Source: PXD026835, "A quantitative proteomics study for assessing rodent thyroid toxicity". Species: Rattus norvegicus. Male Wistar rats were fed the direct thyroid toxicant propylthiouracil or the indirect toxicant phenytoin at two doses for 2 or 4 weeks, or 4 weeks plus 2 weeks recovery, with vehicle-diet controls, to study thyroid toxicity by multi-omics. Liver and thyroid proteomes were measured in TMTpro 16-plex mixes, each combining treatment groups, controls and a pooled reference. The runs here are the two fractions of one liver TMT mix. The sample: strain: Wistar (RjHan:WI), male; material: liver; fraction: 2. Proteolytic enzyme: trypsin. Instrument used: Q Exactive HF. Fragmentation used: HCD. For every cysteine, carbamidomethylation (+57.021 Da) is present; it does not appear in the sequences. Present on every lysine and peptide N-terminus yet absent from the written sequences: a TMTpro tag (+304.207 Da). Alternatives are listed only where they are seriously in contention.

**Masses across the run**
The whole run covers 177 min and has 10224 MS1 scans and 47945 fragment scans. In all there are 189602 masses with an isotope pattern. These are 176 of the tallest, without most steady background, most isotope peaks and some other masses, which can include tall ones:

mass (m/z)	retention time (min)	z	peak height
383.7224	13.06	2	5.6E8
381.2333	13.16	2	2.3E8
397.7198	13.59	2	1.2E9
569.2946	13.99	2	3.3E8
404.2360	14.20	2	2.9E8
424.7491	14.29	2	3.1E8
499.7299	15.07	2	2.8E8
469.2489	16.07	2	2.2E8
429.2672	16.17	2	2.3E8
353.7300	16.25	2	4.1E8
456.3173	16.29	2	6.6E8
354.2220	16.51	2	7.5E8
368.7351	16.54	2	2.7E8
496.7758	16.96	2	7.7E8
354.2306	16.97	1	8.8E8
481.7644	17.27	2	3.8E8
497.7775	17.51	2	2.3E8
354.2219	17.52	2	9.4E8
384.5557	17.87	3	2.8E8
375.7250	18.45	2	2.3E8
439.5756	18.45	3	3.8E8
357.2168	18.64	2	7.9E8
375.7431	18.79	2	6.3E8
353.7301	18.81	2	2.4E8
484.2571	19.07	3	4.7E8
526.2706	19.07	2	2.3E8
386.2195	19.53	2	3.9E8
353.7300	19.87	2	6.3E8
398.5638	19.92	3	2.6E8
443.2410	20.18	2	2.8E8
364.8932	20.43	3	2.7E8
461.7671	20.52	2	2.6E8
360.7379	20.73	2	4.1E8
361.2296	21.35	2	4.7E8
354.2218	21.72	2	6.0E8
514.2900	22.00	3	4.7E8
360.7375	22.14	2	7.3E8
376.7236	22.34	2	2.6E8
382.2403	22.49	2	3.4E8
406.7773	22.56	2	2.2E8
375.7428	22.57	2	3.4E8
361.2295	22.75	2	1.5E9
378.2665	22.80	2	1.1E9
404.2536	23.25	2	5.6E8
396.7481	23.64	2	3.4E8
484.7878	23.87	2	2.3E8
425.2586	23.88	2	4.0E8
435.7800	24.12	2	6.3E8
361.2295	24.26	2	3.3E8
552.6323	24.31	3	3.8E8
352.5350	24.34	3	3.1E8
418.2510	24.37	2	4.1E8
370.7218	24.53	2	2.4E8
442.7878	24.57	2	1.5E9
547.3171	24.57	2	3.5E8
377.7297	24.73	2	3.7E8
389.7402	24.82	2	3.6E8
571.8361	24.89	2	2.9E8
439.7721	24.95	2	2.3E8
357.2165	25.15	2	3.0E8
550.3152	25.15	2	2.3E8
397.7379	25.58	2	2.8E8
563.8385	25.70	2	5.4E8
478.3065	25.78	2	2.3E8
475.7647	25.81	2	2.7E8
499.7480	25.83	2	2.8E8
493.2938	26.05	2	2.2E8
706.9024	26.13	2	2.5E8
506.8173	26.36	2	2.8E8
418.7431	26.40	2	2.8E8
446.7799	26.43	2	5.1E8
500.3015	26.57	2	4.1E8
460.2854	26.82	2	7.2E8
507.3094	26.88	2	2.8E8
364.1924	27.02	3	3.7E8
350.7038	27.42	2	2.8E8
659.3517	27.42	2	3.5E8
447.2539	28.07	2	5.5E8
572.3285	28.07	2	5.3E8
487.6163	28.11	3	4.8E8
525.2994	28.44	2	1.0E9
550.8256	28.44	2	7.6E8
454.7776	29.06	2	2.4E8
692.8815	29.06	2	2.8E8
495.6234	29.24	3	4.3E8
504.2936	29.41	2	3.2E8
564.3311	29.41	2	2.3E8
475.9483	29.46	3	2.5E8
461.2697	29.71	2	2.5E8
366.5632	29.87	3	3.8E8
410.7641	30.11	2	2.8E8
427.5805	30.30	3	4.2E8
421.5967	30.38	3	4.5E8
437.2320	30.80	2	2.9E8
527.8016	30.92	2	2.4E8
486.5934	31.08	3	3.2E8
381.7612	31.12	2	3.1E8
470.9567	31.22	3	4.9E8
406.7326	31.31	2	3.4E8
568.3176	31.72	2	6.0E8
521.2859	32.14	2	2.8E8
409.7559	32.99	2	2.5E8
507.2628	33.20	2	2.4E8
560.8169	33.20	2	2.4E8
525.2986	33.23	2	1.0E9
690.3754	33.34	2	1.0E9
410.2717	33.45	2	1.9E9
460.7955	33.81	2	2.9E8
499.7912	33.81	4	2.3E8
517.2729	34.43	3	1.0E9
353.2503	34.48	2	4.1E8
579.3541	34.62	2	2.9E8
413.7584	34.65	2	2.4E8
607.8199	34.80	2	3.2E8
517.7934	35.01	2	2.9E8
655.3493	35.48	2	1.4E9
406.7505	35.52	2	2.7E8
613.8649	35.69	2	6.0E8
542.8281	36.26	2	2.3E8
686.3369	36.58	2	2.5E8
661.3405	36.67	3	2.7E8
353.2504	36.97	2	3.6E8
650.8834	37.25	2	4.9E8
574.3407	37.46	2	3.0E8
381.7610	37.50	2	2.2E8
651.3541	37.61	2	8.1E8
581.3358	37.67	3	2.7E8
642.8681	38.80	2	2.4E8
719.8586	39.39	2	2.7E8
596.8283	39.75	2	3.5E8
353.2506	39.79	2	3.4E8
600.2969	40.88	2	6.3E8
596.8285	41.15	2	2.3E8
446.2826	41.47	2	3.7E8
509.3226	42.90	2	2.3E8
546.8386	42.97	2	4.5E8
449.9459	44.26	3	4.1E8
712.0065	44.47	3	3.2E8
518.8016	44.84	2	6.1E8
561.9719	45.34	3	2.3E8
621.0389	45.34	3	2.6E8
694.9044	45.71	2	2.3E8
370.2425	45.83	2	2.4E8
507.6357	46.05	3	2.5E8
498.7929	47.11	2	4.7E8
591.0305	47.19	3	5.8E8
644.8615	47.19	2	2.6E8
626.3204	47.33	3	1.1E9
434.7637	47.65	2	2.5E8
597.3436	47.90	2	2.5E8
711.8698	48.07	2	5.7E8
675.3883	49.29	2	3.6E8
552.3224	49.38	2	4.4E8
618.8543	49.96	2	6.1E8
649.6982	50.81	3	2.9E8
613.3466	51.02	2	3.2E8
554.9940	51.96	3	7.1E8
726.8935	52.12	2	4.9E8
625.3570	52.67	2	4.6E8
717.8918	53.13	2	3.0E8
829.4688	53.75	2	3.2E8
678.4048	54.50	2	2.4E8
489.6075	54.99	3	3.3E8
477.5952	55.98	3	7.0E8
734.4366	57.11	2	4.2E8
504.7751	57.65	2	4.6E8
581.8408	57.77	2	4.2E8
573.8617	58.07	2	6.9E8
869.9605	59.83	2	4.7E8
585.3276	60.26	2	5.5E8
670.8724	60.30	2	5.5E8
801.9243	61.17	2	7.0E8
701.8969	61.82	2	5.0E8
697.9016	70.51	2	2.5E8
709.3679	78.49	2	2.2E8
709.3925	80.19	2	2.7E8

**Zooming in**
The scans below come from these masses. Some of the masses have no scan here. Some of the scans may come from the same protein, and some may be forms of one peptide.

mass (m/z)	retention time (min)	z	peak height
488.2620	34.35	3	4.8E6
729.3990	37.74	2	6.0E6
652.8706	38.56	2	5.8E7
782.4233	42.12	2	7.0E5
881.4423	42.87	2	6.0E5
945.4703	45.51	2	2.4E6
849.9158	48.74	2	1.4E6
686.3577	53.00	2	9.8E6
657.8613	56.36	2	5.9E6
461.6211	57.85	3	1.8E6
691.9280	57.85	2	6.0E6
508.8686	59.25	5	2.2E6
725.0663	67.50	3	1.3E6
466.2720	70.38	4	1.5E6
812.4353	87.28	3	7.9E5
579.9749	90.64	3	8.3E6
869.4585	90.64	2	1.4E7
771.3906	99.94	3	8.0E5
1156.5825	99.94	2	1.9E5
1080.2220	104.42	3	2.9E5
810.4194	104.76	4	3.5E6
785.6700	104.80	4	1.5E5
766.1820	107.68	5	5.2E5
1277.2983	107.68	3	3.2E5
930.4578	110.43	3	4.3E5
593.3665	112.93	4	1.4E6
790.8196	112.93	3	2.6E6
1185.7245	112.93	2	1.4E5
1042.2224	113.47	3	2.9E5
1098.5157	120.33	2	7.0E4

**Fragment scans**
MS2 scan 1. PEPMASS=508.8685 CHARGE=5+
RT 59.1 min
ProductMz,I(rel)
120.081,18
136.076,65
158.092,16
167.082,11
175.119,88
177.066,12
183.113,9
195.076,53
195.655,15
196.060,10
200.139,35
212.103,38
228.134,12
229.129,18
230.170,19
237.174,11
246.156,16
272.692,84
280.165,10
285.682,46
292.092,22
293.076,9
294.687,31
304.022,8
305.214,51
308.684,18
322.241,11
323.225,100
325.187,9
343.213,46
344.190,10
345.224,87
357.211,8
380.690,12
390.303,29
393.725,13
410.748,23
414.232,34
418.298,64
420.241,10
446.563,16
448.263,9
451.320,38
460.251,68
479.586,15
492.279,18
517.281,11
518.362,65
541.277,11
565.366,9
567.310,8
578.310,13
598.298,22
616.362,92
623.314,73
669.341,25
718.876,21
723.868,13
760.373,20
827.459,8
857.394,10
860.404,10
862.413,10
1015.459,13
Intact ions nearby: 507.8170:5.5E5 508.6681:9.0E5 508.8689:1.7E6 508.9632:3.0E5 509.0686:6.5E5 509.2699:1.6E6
Fragment ions: nothing assigned
Call: unknown

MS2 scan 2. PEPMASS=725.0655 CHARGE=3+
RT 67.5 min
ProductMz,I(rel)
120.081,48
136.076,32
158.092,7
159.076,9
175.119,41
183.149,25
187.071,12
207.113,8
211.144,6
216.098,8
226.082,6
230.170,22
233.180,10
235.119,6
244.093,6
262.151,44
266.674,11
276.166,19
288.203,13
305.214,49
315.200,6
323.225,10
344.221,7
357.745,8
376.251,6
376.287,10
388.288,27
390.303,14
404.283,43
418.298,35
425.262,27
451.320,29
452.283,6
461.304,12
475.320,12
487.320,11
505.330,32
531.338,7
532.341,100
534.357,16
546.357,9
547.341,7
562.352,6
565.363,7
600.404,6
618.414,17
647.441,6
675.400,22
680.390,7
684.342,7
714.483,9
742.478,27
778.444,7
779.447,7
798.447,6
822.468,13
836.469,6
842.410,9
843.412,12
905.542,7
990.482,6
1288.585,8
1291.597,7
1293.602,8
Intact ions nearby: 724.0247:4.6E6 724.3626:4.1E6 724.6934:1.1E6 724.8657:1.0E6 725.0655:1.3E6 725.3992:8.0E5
Fragment ions: nothing assigned
Call: unidentified
Some peaks fit a peptide that may have been co-isolated: LSLCGEESFGTGSDHIR, charge 3, m/z 723.69; its peaks: y1 175.119; y2 288.203; y3 425.262; b2 505.330; b3 618.414; y6 684.342; b4 778.444; y8 842.410

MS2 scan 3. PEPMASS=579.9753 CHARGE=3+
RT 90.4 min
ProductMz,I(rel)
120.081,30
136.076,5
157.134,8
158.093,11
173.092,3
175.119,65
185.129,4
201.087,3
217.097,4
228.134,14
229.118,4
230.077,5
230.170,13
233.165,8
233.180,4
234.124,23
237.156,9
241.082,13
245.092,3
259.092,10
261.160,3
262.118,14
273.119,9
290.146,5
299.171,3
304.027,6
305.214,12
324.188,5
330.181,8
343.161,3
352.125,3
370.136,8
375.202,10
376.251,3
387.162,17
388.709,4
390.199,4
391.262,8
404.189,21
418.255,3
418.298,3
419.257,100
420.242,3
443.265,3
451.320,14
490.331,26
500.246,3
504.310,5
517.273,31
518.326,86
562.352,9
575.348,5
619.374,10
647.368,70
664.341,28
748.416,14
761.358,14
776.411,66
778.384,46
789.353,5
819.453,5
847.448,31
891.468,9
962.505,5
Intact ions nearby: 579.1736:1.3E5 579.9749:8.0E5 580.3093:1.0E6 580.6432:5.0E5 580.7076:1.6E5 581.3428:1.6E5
Fragment ions: y1 175.119; y2 290.146; y3 404.189; y4 517.273; y5 664.341; y6 778.384; y7 891.468; y8 962.505; b1 419.257; b2 518.326; b3 647.368; b4 776.411; b5 847.448; y1-NH3 158.093; y2-NH3 273.119; y3-NH3 387.162; y4-NH3 500.246; y6-NH3 761.358; a1 391.262; a2 490.331; a3 619.374; a4 748.416; a5 819.453; internal AI-CO 157.134; internal EA-CO 173.092; internal AI 185.129; internal EA 201.087; internal IN 228.134; internal VE 229.118; internal ND 230.077; internal FI-CO 233.165; internal NF-CO 234.124; internal EE-H2O 241.082; internal EE 259.092; internal FI 261.160; internal NF 262.118; internal AIN 299.171; internal IND 343.161; internal INF 375.202; imm. F 120.081; intact tag 305.214
Call: NVEEAINFINDR
Assignment confidence: very strong
Lower-ranked matches: -
Protein: Aldehyde dehydrogenase family 3 member A2 (Aldh3a2, P30839)

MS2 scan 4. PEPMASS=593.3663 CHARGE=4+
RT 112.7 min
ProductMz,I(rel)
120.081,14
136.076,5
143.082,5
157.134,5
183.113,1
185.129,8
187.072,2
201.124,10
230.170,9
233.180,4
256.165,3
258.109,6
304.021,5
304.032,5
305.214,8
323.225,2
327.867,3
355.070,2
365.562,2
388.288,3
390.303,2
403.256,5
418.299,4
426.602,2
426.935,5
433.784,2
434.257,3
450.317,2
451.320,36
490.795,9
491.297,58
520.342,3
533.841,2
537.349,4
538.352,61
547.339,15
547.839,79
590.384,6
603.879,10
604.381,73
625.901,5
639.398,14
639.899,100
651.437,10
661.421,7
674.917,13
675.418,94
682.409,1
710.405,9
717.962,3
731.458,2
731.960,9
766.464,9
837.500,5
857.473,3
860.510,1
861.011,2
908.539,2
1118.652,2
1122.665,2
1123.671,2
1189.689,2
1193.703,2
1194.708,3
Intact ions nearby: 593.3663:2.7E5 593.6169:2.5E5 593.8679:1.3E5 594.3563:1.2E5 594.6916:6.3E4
Fragment ions: y1 451.320; y2 538.352; y3 651.437; y4 766.464; y5 837.500; y6 908.539; b1 434.257; b2 2+ 433.784; b3 2+ 491.297; b4 2+ 547.839; b5 2+ 604.381; b6 2+ 639.899; b7 2+ 675.418; b8 2+ 731.960; b11 2+ 860.510; y2-H2O 520.342; internal AA 143.082; internal LA-CO 157.134; internal LS-H2O 183.113; internal LA 185.129; internal AD 187.072; internal LS 201.124; internal LAA 256.165; internal AAD 258.109; internal KDI 661.421; intact tag 305.214; b11 2+ M+1 861.011
Call: EKDILAAIAADLSK
Assignment confidence: very strong
Lower-ranked matches: -
Protein: Aldehyde dehydrogenase family 3 member A2 (Aldh3a2, P30839)

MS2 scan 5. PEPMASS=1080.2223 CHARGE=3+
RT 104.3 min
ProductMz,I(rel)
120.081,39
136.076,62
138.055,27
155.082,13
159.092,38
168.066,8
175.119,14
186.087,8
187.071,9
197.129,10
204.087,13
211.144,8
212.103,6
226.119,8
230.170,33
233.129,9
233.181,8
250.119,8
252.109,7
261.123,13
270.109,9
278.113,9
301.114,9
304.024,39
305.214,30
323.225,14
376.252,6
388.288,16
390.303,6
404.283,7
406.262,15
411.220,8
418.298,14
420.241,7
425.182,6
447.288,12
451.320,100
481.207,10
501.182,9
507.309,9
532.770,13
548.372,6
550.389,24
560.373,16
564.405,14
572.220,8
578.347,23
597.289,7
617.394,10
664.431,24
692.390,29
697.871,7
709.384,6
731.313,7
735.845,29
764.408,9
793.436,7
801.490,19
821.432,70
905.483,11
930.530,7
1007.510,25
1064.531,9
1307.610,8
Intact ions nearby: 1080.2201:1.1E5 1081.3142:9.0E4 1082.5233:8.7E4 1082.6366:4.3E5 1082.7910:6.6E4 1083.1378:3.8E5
Fragment ions: y1 451.320; y2 550.389; y3 664.431; y4 801.490; y5 930.530; y9 2+ 697.871; b1 406.262; b2 507.309; b3 578.347; b4 692.390; b5 821.432; b6 1007.510; b7 1064.531; b9 1307.610; a5 793.436; internal GP 155.082; internal AN 186.087; internal GE 187.071; internal PY-CO 233.129; internal NY-CO 250.119; internal HN 252.109; internal PY 261.123; internal NY 278.113; internal GEN 301.114; internal NYF 425.182; imm. F 120.081; imm. Y 136.076; imm. W 159.092; intact tag 305.214
Call: TTANEWGENYFLIGPYFEHNVK selected as M+1
Assignment confidence: very strong
Lower-ranked matches: -
Protein: Glycogen [starch] synthase, liver (Gys2, P17625)

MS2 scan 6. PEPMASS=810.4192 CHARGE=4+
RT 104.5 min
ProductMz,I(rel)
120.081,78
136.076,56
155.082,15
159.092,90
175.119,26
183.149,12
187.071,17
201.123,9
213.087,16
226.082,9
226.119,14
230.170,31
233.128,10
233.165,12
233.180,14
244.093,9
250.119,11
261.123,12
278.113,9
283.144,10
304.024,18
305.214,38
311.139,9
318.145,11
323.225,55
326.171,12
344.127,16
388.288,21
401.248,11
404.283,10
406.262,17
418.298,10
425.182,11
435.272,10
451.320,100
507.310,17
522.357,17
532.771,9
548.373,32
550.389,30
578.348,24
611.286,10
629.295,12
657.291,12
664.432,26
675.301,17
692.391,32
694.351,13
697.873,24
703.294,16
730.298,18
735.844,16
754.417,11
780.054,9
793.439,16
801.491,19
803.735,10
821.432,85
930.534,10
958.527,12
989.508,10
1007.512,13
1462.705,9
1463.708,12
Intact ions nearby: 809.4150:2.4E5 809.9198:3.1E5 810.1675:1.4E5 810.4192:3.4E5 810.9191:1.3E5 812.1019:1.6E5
Fragment ions: y1 451.320; y2 550.389; y3 664.432; y4 801.491; y4 2+ 401.248; y5 930.534; y9 2+ 697.873; y10 2+ 754.417; b1 406.262; b2 507.310; b3 578.348; b4 692.391; b5 821.432; b6 1007.512; b6-H2O 989.508; a5 793.439; internal GP 155.082; internal GE 187.071; internal NE-H2O 226.082; internal PY-CO 233.128; internal NE 244.093; internal NY-CO 250.119; internal PY 261.123; internal NY 278.113; internal YF-CO 283.144; internal YF 311.139; internal GPY 318.145; internal NYF 425.182; imm. F 120.081; imm. Y 136.076; imm. W 159.092; intact tag 305.214
Call: TTANEWGENYFLIGPYFEHNVK selected as M+1
Assignment confidence: very strong
Lower-ranked matches: -
Protein: Glycogen [starch] synthase, liver (Gys2, P17625)

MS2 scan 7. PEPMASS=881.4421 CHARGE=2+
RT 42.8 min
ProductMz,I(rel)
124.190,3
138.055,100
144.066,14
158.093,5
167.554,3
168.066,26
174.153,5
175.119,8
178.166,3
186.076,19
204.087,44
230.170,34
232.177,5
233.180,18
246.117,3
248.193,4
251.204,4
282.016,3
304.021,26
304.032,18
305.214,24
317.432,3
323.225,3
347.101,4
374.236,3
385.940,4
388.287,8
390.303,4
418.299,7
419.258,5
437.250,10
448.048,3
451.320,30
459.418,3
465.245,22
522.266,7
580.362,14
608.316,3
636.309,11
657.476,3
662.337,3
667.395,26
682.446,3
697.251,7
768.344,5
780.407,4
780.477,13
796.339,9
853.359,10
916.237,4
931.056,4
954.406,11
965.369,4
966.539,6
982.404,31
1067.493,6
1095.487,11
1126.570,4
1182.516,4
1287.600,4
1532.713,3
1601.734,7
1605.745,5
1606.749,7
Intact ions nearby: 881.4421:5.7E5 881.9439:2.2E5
Fragment ions: y1 451.320; y2 580.362; y3 667.395; y4 780.477; y6 966.539; y7 1126.570; b1 465.245; b2 522.266; b3 636.309; b4 796.339; b5 853.359; b6 982.404; b7 1095.487; b8 1182.516; b6-NH3 965.369; a1 437.250; a3 608.316; a4 768.344; a6 954.406; a7 1067.493; internal CGE 347.101; intact tag 305.214
Call: CGNCGEISEK
Assignment confidence: very strong
Lower-ranked matches: -
Protein: CXXC motif containing zinc binding protein (Czib, Q498R7)

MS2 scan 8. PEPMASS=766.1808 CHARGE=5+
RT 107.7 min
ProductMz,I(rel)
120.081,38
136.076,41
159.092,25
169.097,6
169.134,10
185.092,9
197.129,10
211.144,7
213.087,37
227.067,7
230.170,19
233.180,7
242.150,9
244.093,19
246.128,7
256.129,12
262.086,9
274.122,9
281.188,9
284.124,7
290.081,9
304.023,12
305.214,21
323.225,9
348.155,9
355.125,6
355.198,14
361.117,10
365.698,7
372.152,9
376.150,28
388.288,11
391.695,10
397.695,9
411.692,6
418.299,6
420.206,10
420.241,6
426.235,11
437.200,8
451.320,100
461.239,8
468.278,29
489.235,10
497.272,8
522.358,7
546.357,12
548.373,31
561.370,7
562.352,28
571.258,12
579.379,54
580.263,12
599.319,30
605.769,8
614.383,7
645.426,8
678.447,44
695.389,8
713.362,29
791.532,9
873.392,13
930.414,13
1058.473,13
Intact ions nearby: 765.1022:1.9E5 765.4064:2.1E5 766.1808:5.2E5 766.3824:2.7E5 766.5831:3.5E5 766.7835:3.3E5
Fragment ions: y1 451.320; y2 579.379; y3 678.447; y4 791.532; b1 468.278; b2 599.319; b3 713.362; b4 873.392; b5 930.414; b6 1058.473; y2-H2O 561.370; y2-NH3 562.352; internal APD 284.124; internal CEA 361.117; internal QDQ 372.152; internal PDY 376.150; internal PDYI 489.235; imm. Y 136.076; intact tag 305.214
Call: YMNCGQTCIAPDYILCEASLQDQIVQK
Assignment confidence: strong
Lower-ranked matches: -
Protein: a variant or close relative of Aldehyde dehydrogenase family 3 member A2 (Aldh3a2, P30839)

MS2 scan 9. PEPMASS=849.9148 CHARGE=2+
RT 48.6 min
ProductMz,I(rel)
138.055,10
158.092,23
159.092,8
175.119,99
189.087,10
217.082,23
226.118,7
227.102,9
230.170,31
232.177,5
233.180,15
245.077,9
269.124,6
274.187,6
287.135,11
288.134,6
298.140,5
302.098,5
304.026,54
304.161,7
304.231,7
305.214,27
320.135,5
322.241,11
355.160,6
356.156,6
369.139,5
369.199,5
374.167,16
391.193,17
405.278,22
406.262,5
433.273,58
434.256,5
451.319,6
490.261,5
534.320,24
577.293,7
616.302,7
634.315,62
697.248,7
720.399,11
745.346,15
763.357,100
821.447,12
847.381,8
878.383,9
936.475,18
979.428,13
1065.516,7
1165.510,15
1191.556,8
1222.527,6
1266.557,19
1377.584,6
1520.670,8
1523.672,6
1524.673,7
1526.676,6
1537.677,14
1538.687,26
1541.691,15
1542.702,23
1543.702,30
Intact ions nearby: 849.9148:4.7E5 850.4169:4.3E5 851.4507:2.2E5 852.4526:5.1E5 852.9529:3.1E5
Fragment ions: y1 175.119; y2 304.161; y3 391.193; y4 490.261; y5 577.293; y6 634.315; y7 763.357; y8 878.383; y9 979.428; y10 1165.510; y11 1266.557; b1 433.273; b2 534.320; b3 720.399; b4 821.447; b5 936.475; b6 1065.516; y1-NH3 158.092; y2-NH3 287.135; y3-NH3 374.167; y6-H2O 616.302; y7-H2O 745.346; b8-H2O 1191.556; a1 405.278; internal TD-CO 189.087; internal TD 217.082; internal DE 245.077; internal TW 288.134; internal DEG 302.098; imm. W 159.092; intact tag 305.214
Call: QTWTDEGSVSER
Assignment confidence: very strong
Lower-ranked matches: -
Protein: Endoplasmic reticulum aminopeptidase 1 (Erap1, Q9JJ22)

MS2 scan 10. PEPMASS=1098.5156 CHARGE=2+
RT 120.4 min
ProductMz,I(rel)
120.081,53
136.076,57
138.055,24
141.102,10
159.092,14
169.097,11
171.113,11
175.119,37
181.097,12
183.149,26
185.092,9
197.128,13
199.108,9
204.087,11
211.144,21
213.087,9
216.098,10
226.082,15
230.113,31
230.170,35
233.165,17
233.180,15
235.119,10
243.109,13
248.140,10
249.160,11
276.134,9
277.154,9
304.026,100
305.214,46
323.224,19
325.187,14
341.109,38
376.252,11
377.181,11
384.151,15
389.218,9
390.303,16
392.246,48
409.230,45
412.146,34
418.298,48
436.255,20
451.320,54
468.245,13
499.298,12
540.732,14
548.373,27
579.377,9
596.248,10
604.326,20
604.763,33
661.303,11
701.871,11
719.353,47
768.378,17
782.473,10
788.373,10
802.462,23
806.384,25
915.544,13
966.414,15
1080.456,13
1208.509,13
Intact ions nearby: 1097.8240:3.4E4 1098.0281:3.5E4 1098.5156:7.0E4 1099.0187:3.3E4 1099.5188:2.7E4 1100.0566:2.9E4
Fragment ions: b1 392.246; b3 604.326; b4 719.353; b5 806.384; b6 966.414; b7 1080.456; b8 1208.509; b5-H2O 788.373; internal TQF 377.181; internal QFL 389.218; imm. F 120.081; imm. Y 136.076; intact tag 305.214
Call: SPDDSCNQLTQFLYGF
Assignment confidence: strong
Lower-ranked matches: -
Protein: Glycogen [starch] synthase, liver (Gys2, P17625)

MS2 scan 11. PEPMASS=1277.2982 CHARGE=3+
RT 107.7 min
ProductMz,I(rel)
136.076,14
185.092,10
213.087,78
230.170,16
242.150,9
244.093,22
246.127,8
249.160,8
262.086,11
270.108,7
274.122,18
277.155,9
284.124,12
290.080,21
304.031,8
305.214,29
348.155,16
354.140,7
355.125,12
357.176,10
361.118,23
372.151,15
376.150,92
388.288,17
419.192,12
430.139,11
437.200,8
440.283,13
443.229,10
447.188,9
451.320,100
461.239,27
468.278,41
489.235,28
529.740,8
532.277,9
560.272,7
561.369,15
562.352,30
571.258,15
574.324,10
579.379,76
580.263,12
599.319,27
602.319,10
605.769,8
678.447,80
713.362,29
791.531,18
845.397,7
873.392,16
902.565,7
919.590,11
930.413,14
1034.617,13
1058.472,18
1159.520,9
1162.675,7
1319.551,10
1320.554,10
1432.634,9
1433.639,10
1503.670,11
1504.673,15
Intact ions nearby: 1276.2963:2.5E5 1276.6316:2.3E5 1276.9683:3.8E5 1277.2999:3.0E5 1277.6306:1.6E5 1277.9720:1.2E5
Fragment ions: y1 451.320; y2 579.379; y3 678.447; y4 791.531; y5 919.590; y6 1034.617; y7 1162.675; b1 468.278; b2 599.319; b3 713.362; b4 873.392; b5 930.413; b6 1058.472; b7 1159.520; b8 1319.551; b9 1432.634; b10 1503.670; y2-H2O 561.369; y2-NH3 562.352; y5-NH3 902.565; a1 440.283; a4 845.397; internal PD-CO 185.092; internal PD 213.087; internal LQ 242.150; internal QD 244.093; internal CI-CO 246.127; internal YI-CO 249.160; internal TC 262.086; internal CI 274.122; internal YI 277.155; internal APD 284.124; internal CE 290.080; internal LQD 357.176; internal CEA 361.118; internal QDQ 372.151; internal PDY 376.150; internal APDY 447.188; internal PDYI 489.235; internal PDYIL 602.319; imm. Y 136.076; intact tag 305.214; b8 M+1 1320.554; b9 M+1 1433.639; b10 M+1 1504.673
Call: YMNCGQTCIAPDYILCEASLQDQIVQK selected as M+3
Assignment confidence: very strong
Lower-ranked matches: -
Protein: a variant or close relative of Aldehyde dehydrogenase family 3 member A2 (Aldh3a2, P30839)

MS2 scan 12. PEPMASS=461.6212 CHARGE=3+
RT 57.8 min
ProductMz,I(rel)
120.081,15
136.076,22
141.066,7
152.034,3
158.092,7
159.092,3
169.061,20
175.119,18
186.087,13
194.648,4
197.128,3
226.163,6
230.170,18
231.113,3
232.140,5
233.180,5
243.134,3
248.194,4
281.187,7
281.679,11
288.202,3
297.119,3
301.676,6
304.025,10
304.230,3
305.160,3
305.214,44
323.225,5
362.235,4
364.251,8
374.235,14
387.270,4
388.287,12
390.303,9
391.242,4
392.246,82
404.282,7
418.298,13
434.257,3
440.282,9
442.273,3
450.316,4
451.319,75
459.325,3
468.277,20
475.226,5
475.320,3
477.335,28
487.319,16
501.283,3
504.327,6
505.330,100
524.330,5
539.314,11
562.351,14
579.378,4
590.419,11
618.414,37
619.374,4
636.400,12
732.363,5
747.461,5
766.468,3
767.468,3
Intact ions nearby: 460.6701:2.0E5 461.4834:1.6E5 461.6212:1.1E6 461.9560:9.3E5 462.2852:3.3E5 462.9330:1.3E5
Fragment ions: y1 451.319; y1 2+ 226.163; y2 579.378; y3 636.400; b1 392.246; b2 505.330; b3 618.414; b4 747.461; y2-NH3 562.351; y2-NH3 2+ 281.679; y3-NH3 619.374; b2-H2O 487.319; a1 364.251; a2 477.335; a3 590.419; internal GQ-CO 158.092; internal GQ 186.087; internal LE 243.134; intact tag 305.214
Call: SLLEGQK
Assignment confidence: strong
Lower-ranked matches: -
Protein: Aldehyde dehydrogenase family 3 member A2 (Aldh3a2, P30839)

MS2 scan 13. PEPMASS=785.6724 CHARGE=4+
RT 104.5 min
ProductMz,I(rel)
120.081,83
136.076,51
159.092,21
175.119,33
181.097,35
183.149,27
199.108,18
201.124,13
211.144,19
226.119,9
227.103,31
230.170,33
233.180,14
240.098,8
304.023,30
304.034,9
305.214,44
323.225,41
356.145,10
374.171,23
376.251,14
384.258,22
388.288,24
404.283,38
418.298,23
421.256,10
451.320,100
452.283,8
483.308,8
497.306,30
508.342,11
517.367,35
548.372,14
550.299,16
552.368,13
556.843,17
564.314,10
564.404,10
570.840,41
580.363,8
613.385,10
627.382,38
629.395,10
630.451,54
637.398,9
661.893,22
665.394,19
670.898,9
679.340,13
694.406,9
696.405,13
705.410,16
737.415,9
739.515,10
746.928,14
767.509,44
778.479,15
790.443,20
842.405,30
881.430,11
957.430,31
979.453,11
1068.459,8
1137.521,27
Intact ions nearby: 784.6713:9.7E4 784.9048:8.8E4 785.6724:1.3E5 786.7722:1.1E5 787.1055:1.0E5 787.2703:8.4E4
Fragment ions: y1 175.119; y3 421.256; y4 550.299; y5 679.340; y6 842.405; y7 957.430; b1 404.283; b2 517.367; b3 630.451; b4 767.509; b4 2+ 384.258; b6 2+ 497.306; b7 2+ 570.840; b8 2+ 627.382; b9 2+ 670.898; y9-CH4SO 1137.521; b9-H2O 2+ 661.893; b10-H2O 2+ 705.410; a4 739.515; internal PL-CO 183.149; internal PE-CO 199.108; internal LS 201.124; internal PL 211.144; internal PE 227.103; internal PEF 374.171; imm. F 120.081; imm. Y 136.076; intact tag 305.214
Call: VILHPEFLSSTSPLLPM[+15.9949]DYEEFVR
Assignment confidence: strong
Lower-ranked matches: -
Protein: Glycogen [starch] synthase, liver (Gys2, P17625)

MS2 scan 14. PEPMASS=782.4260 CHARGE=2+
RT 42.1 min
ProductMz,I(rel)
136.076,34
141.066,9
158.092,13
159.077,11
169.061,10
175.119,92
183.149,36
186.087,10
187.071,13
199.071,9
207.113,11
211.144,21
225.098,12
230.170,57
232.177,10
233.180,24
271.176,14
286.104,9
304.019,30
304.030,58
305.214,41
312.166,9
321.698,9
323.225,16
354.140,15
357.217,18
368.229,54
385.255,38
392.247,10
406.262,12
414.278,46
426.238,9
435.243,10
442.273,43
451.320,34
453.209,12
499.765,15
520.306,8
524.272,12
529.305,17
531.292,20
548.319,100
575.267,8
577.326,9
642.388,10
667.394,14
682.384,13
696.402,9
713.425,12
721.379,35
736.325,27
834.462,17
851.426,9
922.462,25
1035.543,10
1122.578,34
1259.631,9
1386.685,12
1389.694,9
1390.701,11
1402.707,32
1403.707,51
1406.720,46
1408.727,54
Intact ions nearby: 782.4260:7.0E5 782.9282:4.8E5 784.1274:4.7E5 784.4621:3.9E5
Fragment ions: y1 175.119; y3 385.255; y4 548.319; y7 851.426; y8 922.462; y9 1035.543; y10 1122.578; b1 442.273; b2 529.305; b3 642.388; b4 713.425; y1-NH3 158.092; y2-NH3 271.176; y3-NH3 368.229; y4-NH3 531.292; b6-H2O 2+ 435.243; b7-H2O 2+ 499.765; a1 414.278; internal AS-H2O 141.066; internal AS 159.077; internal PI-CO 183.149; internal PI 211.144; imm. Y 136.076; intact tag 305.214
Call: HSLASSEYPIR
Assignment confidence: very strong
Lower-ranked matches: -
Protein: Galactokinase (Galk1, A0A8I6ARU6)

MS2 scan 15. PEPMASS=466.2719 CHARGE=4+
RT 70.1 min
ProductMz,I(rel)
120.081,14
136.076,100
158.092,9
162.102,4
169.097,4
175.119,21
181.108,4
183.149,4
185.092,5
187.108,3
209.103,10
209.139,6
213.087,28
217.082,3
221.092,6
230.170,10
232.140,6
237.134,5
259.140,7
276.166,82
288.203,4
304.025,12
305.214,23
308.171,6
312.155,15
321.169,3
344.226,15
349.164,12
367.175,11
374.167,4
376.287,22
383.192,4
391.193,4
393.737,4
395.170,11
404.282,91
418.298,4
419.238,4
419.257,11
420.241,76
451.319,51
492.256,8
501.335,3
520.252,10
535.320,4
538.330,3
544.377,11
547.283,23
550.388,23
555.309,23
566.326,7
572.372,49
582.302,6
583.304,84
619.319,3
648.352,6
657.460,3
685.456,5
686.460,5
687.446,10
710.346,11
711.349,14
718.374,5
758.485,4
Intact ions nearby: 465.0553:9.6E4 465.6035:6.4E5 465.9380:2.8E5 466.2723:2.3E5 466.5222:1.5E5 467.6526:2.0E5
Fragment ions: y1 451.319; y2 550.388; y3 687.446; y3 2+ 344.226; y4 758.485; y7 2+ 535.320; b1 420.241; b2 583.304; a2 555.309; internal VAH 308.171; internal PDV 312.155; internal PDVA 383.192; internal PDVAH 520.252; internal PDVAHV 619.319; imm. Y 136.076; intact tag 305.214
Call: DYPLPDVAHVK
Assignment confidence: very strong
Lower-ranked matches: -
Protein: Cytochrome c oxidase subunit 4 isoform 1, mitochondrial (Cox4i1, P10888)
Probably co-isolated: VPAIYGVDTR, charge 3, m/z 465.60; its peaks: y1 175.119; y2 276.166; y3 391.193; b2 501.335; y5 547.283; b3 572.372; b4 685.456; y6 710.346

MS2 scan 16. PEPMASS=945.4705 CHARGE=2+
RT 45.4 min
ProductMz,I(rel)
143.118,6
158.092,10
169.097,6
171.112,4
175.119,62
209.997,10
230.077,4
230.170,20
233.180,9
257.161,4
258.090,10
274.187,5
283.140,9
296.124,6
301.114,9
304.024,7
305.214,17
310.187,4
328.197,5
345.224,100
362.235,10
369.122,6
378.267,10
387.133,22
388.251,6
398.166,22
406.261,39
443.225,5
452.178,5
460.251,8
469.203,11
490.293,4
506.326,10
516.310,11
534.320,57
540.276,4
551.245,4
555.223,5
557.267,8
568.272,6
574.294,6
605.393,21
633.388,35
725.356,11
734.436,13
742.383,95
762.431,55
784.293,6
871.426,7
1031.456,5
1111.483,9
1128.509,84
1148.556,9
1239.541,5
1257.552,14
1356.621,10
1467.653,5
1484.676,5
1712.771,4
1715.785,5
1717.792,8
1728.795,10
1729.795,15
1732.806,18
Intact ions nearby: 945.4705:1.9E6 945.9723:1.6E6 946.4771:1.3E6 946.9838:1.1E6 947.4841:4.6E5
Fragment ions: y1 175.119; y2 274.187; y3 345.224; y4 460.251; y5 574.294; y7 742.383; y8 871.426; y9 1031.456; y10 1128.509; y11 1257.552; y12 1356.621; y13 1484.676; b1 406.261; b2 534.320; b3 633.388; b4 762.431; b7 1148.556; y1-NH3 158.092; y2-NH3 257.161; y3-NH3 328.197; y4-NH3 443.225; y5-NH3 557.267; y7-NH3 725.356; y10-NH3 1111.483; y11-H2O 1239.541; y13-NH3 1467.653; b2-H2O 516.310; a1 378.267; a2 506.326; a3 605.393; a4 734.436; internal AV-CO 143.118; internal PA 169.097; internal AV 171.112; internal ND 230.077; internal PC 258.090; internal PAN 283.140; internal AND 301.114; internal EPC-H2O 369.122; internal EPC 387.133; internal PAND 398.166; internal PANDA 469.203; internal PCEPA 555.223; internal PANDAV 568.272; intact tag 305.214
Call: TQVEPCEPANDAVR
Assignment confidence: very strong
Lower-ranked matches: -
Protein: Glycogen [starch] synthase, liver (Gys2, P17625)

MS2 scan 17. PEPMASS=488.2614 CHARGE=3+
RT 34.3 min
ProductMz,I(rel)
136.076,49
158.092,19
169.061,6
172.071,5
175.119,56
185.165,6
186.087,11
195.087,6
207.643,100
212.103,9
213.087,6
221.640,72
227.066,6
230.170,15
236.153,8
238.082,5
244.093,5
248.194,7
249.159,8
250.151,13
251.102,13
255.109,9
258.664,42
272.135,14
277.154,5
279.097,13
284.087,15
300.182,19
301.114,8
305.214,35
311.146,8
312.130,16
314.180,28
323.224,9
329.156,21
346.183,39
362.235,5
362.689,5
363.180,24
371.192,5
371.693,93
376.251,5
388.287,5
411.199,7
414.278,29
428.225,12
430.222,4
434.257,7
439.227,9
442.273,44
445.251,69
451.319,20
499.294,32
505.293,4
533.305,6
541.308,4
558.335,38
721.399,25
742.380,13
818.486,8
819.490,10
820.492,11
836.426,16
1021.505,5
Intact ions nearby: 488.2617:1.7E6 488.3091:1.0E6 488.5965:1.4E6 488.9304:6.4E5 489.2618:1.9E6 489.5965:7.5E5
Fragment ions: nothing assigned
Call: unassigned

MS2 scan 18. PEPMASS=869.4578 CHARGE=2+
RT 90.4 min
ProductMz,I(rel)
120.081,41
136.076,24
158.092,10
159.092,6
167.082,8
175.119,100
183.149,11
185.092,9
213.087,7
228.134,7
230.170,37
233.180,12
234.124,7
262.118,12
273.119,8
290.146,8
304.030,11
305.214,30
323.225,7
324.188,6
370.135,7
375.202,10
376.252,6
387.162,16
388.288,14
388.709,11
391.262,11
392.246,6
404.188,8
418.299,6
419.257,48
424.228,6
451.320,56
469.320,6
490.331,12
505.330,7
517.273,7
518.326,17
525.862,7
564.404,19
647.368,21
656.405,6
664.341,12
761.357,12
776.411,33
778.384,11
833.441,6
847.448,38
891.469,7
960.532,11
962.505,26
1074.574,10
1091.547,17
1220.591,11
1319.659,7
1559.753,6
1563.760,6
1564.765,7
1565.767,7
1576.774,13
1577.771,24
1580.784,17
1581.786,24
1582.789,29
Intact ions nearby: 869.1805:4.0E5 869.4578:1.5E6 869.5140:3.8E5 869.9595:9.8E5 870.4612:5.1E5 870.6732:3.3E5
Same neutral mass as scan 3, at another charge and at about the same time. The peaks in common include scan 3's y1, y2, y3, y4, y5, y6, y7 and y8.
Fragment ions: y1 175.119; y2 290.146; y3 404.188; y4 517.273; y5 664.341; y6 778.384; y7 891.469; y8 962.505; y9 1091.547; y10 1220.591; y11 1319.659; b1 419.257; b2 518.326; b3 647.368; b4 776.411; b5 847.448; b6 960.532; b7 1074.574; y1-NH3 158.092; y2-NH3 273.119; y3-NH3 387.162; y6-NH3 761.357; a1 391.262; a2 490.331; internal IN 228.134; internal NF-CO 234.124; internal NF 262.118; internal INF 375.202; imm. F 120.081; intact tag 305.214
Call: NVEEAINFINDR
Assignment confidence: very strong
Lower-ranked matches: -
Protein: Aldehyde dehydrogenase family 3 member A2 (Aldh3a2, P30839)

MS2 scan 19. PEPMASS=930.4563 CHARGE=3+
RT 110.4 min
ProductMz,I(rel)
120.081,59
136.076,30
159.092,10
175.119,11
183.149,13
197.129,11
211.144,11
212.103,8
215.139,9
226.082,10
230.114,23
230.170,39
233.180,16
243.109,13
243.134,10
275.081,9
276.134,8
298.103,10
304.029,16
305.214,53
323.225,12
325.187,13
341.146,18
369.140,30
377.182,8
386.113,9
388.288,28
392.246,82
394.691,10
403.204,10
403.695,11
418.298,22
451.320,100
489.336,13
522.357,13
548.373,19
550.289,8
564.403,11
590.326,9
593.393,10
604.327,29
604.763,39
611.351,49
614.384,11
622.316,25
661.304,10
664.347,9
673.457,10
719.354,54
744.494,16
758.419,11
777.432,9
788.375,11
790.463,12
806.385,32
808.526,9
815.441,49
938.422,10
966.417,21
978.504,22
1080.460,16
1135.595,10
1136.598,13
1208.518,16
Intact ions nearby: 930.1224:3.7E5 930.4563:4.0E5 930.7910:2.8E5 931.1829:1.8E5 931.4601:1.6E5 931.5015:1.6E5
Fragment ions: y1 451.320; y2 611.351; y3 758.419; y4 815.441; y5 978.504; b1 392.246; b3 604.327; b4 719.354; b5 806.385; b6 966.417; b7 1080.460; b8 1208.518; b5-H2O 788.375; a6 938.422; internal LT-H2O 197.129; internal TQ-H2O 212.103; internal LT 215.139; internal TQ 230.114; internal NQ 243.109; internal CN 275.081; internal QF 276.134; internal TQF 377.182; imm. F 120.081; imm. Y 136.076; intact tag 305.214
Call: SPDDSCNQLTQFLYGFCK selected as M+1
Assignment confidence: very strong
Lower-ranked matches: -
Protein: Glycogen [starch] synthase, liver (Gys2, P17625)

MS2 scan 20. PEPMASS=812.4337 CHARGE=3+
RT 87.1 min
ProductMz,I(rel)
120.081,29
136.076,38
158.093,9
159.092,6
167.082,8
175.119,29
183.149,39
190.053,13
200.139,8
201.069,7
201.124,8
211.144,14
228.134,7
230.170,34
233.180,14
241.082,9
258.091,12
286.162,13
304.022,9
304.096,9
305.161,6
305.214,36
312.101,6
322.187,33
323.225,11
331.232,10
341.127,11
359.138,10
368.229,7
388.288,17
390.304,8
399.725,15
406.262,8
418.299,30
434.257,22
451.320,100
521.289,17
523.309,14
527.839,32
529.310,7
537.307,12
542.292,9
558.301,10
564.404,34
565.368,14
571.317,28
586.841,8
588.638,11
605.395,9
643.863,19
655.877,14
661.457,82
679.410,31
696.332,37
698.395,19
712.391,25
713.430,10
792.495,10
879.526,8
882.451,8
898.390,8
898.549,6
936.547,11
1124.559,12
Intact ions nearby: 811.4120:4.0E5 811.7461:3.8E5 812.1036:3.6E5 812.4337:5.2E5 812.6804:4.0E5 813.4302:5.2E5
Fragment ions: y1 175.119; y2 322.187; y6 696.332; y8 898.390; y10 1124.559; b1 406.262; b2 521.289; b6 2+ 655.877; y1-NH3 158.093; y2-NH3 305.161; imm. F 120.081; intact tag 305.214
Call: TDLEKDIISDTSGEFR selected as M+1
Assignment confidence: moderate
Lower-ranked matches: -
Protein: Annexin A2 (Anxa2, Q07936), if the peptide is right

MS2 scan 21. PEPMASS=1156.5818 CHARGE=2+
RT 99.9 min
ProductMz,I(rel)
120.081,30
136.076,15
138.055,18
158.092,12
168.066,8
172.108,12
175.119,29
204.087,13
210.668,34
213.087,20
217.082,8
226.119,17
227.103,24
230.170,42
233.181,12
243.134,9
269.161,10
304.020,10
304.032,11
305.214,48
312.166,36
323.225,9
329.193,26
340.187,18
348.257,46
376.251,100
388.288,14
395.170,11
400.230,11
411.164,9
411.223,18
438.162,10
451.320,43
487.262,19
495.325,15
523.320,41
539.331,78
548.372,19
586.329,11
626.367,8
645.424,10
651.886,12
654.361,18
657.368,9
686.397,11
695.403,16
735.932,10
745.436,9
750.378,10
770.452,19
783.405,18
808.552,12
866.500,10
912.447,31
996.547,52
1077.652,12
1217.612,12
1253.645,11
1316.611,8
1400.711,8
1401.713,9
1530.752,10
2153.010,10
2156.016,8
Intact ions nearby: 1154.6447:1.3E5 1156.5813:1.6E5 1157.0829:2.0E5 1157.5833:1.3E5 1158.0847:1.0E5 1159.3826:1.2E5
Fragment ions: y1 175.119; y3 329.193; y4 400.230; y5 487.262; y6 586.329; y7 657.368; y8 770.452; y10 996.547; y13 1253.645; y14 1400.711; b1 376.251; b2 523.320; b3 654.361; b4 783.405; b5 912.447; b9 1316.611; y1-NH3 158.092; y3-NH3 312.166; a1 348.257; a2 495.325; a3 626.367; internal APG 226.119; internal EP 227.103; internal EL 243.134; internal PEL 340.187; internal PELA 411.223; imm. F 120.081; intact tag 305.214; y14 M+1 1401.713
Call: AFMEEFGAEPELAVSAPGR
Assignment confidence: very strong
Lower-ranked matches: -
Protein: Galactokinase (Galk1, A0A8I6ARU6)

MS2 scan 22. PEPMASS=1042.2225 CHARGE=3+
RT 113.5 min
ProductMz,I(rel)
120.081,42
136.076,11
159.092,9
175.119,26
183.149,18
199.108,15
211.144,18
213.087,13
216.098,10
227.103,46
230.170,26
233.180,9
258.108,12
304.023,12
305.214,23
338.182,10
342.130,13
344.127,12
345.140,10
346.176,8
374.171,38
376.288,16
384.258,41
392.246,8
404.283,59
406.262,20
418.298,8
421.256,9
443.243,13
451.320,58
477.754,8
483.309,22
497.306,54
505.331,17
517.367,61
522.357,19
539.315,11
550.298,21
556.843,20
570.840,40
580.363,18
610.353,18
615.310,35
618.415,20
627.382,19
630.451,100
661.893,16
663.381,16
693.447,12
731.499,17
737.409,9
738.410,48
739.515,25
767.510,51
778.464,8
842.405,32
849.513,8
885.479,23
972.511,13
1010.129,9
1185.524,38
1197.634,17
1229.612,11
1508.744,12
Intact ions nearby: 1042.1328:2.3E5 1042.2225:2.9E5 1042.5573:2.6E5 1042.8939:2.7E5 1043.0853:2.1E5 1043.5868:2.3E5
Fragment ions: y1 175.119; y3 421.256; y4 550.298; y6 842.405; y9 1185.524; y12 1508.744; b1 404.283; b2 517.367; b3 630.451; b4 767.510; b4 2+ 384.258; b6 2+ 497.306; b7 2+ 570.840; b8 2+ 627.382; b9-H2O 2+ 661.893; a1 376.288; a4 739.515; internal PL-CO 183.149; internal PE-CO 199.108; internal PL 211.144; internal PE 227.103; internal PMD 344.127; internal PEF 374.171; imm. F 120.081; imm. Y 136.076; intact tag 305.214
Call: VILHPEFLSSTSPLLPMDYEEFVR selected as M+1
Assignment confidence: very strong
Lower-ranked matches: -
Protein: Glycogen [starch] synthase, liver (Gys2, P17625)

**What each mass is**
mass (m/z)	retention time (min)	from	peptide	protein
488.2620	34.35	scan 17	no label	-
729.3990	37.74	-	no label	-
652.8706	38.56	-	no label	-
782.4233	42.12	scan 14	HSLASSEYPIR	Galk1
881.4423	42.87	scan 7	CGNCGEISEK	Czib
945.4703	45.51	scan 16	TQVEPCEPANDAVR	Gys2
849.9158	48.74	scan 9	QTWTDEGSVSER	Erap1
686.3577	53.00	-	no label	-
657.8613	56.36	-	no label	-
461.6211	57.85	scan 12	SLLEGQK	Aldh3a2
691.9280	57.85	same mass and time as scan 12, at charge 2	SLLEGQK	Aldh3a2
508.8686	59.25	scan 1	no label	-
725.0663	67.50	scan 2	no label	-
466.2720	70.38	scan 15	DYPLPDVAHVK	Cox4i1
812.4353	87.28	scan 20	TDLEKDIISDTSGEFR selected as M+1 (uncertain)	Anxa2, if the peptide is right
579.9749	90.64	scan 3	NVEEAINFINDR	Aldh3a2
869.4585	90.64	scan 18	NVEEAINFINDR	Aldh3a2
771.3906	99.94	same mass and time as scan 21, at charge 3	AFMEEFGAEPELAVSAPGR	Galk1
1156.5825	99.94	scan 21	AFMEEFGAEPELAVSAPGR	Galk1
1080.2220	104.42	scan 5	TTANEWGENYFLIGPYFEHNVK selected as M+1	Gys2
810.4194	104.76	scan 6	TTANEWGENYFLIGPYFEHNVK selected as M+1	Gys2
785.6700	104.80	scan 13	VILHPEFLSSTSPLLPM[+15.9949]DYEEFVR	Gys2
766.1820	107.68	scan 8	YMNCGQTCIAPDYILCEASLQDQIVQK	a variant or close relative of Aldh3a2
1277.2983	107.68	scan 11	YMNCGQTCIAPDYILCEASLQDQIVQK selected as M+3	a variant or close relative of Aldh3a2
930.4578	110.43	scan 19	SPDDSCNQLTQFLYGFCK selected as M+1	Gys2
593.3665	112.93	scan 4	EKDILAAIAADLSK	Aldh3a2
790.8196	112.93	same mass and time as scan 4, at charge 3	EKDILAAIAADLSK	Aldh3a2
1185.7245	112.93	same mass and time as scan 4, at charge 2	EKDILAAIAADLSK	Aldh3a2
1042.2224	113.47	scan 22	VILHPEFLSSTSPLLPMDYEEFVR selected as M+1	Gys2
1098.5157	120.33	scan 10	SPDDSCNQLTQFLYGF	Gys2

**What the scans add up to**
- Scans 3, 4, 8, 11, 12 and 18: 4 peptides of Aldehyde dehydrogenase family 3 member A2 (Aldh3a2, P30839) or of its close relatives.
- Scans 5, 6, 10, 13, 16, 19 and 22: 5 peptides of Glycogen [starch] synthase, liver (Gys2, P17625). These scans cover residues 54-89, 475-498 and 559-576 of its 704 residues.
- Scans 14 and 21: 2 peptides of Galactokinase (Galk1, A0A8I6ARU6). These scans cover residues 19-37 and 229-239 of its 441 residues.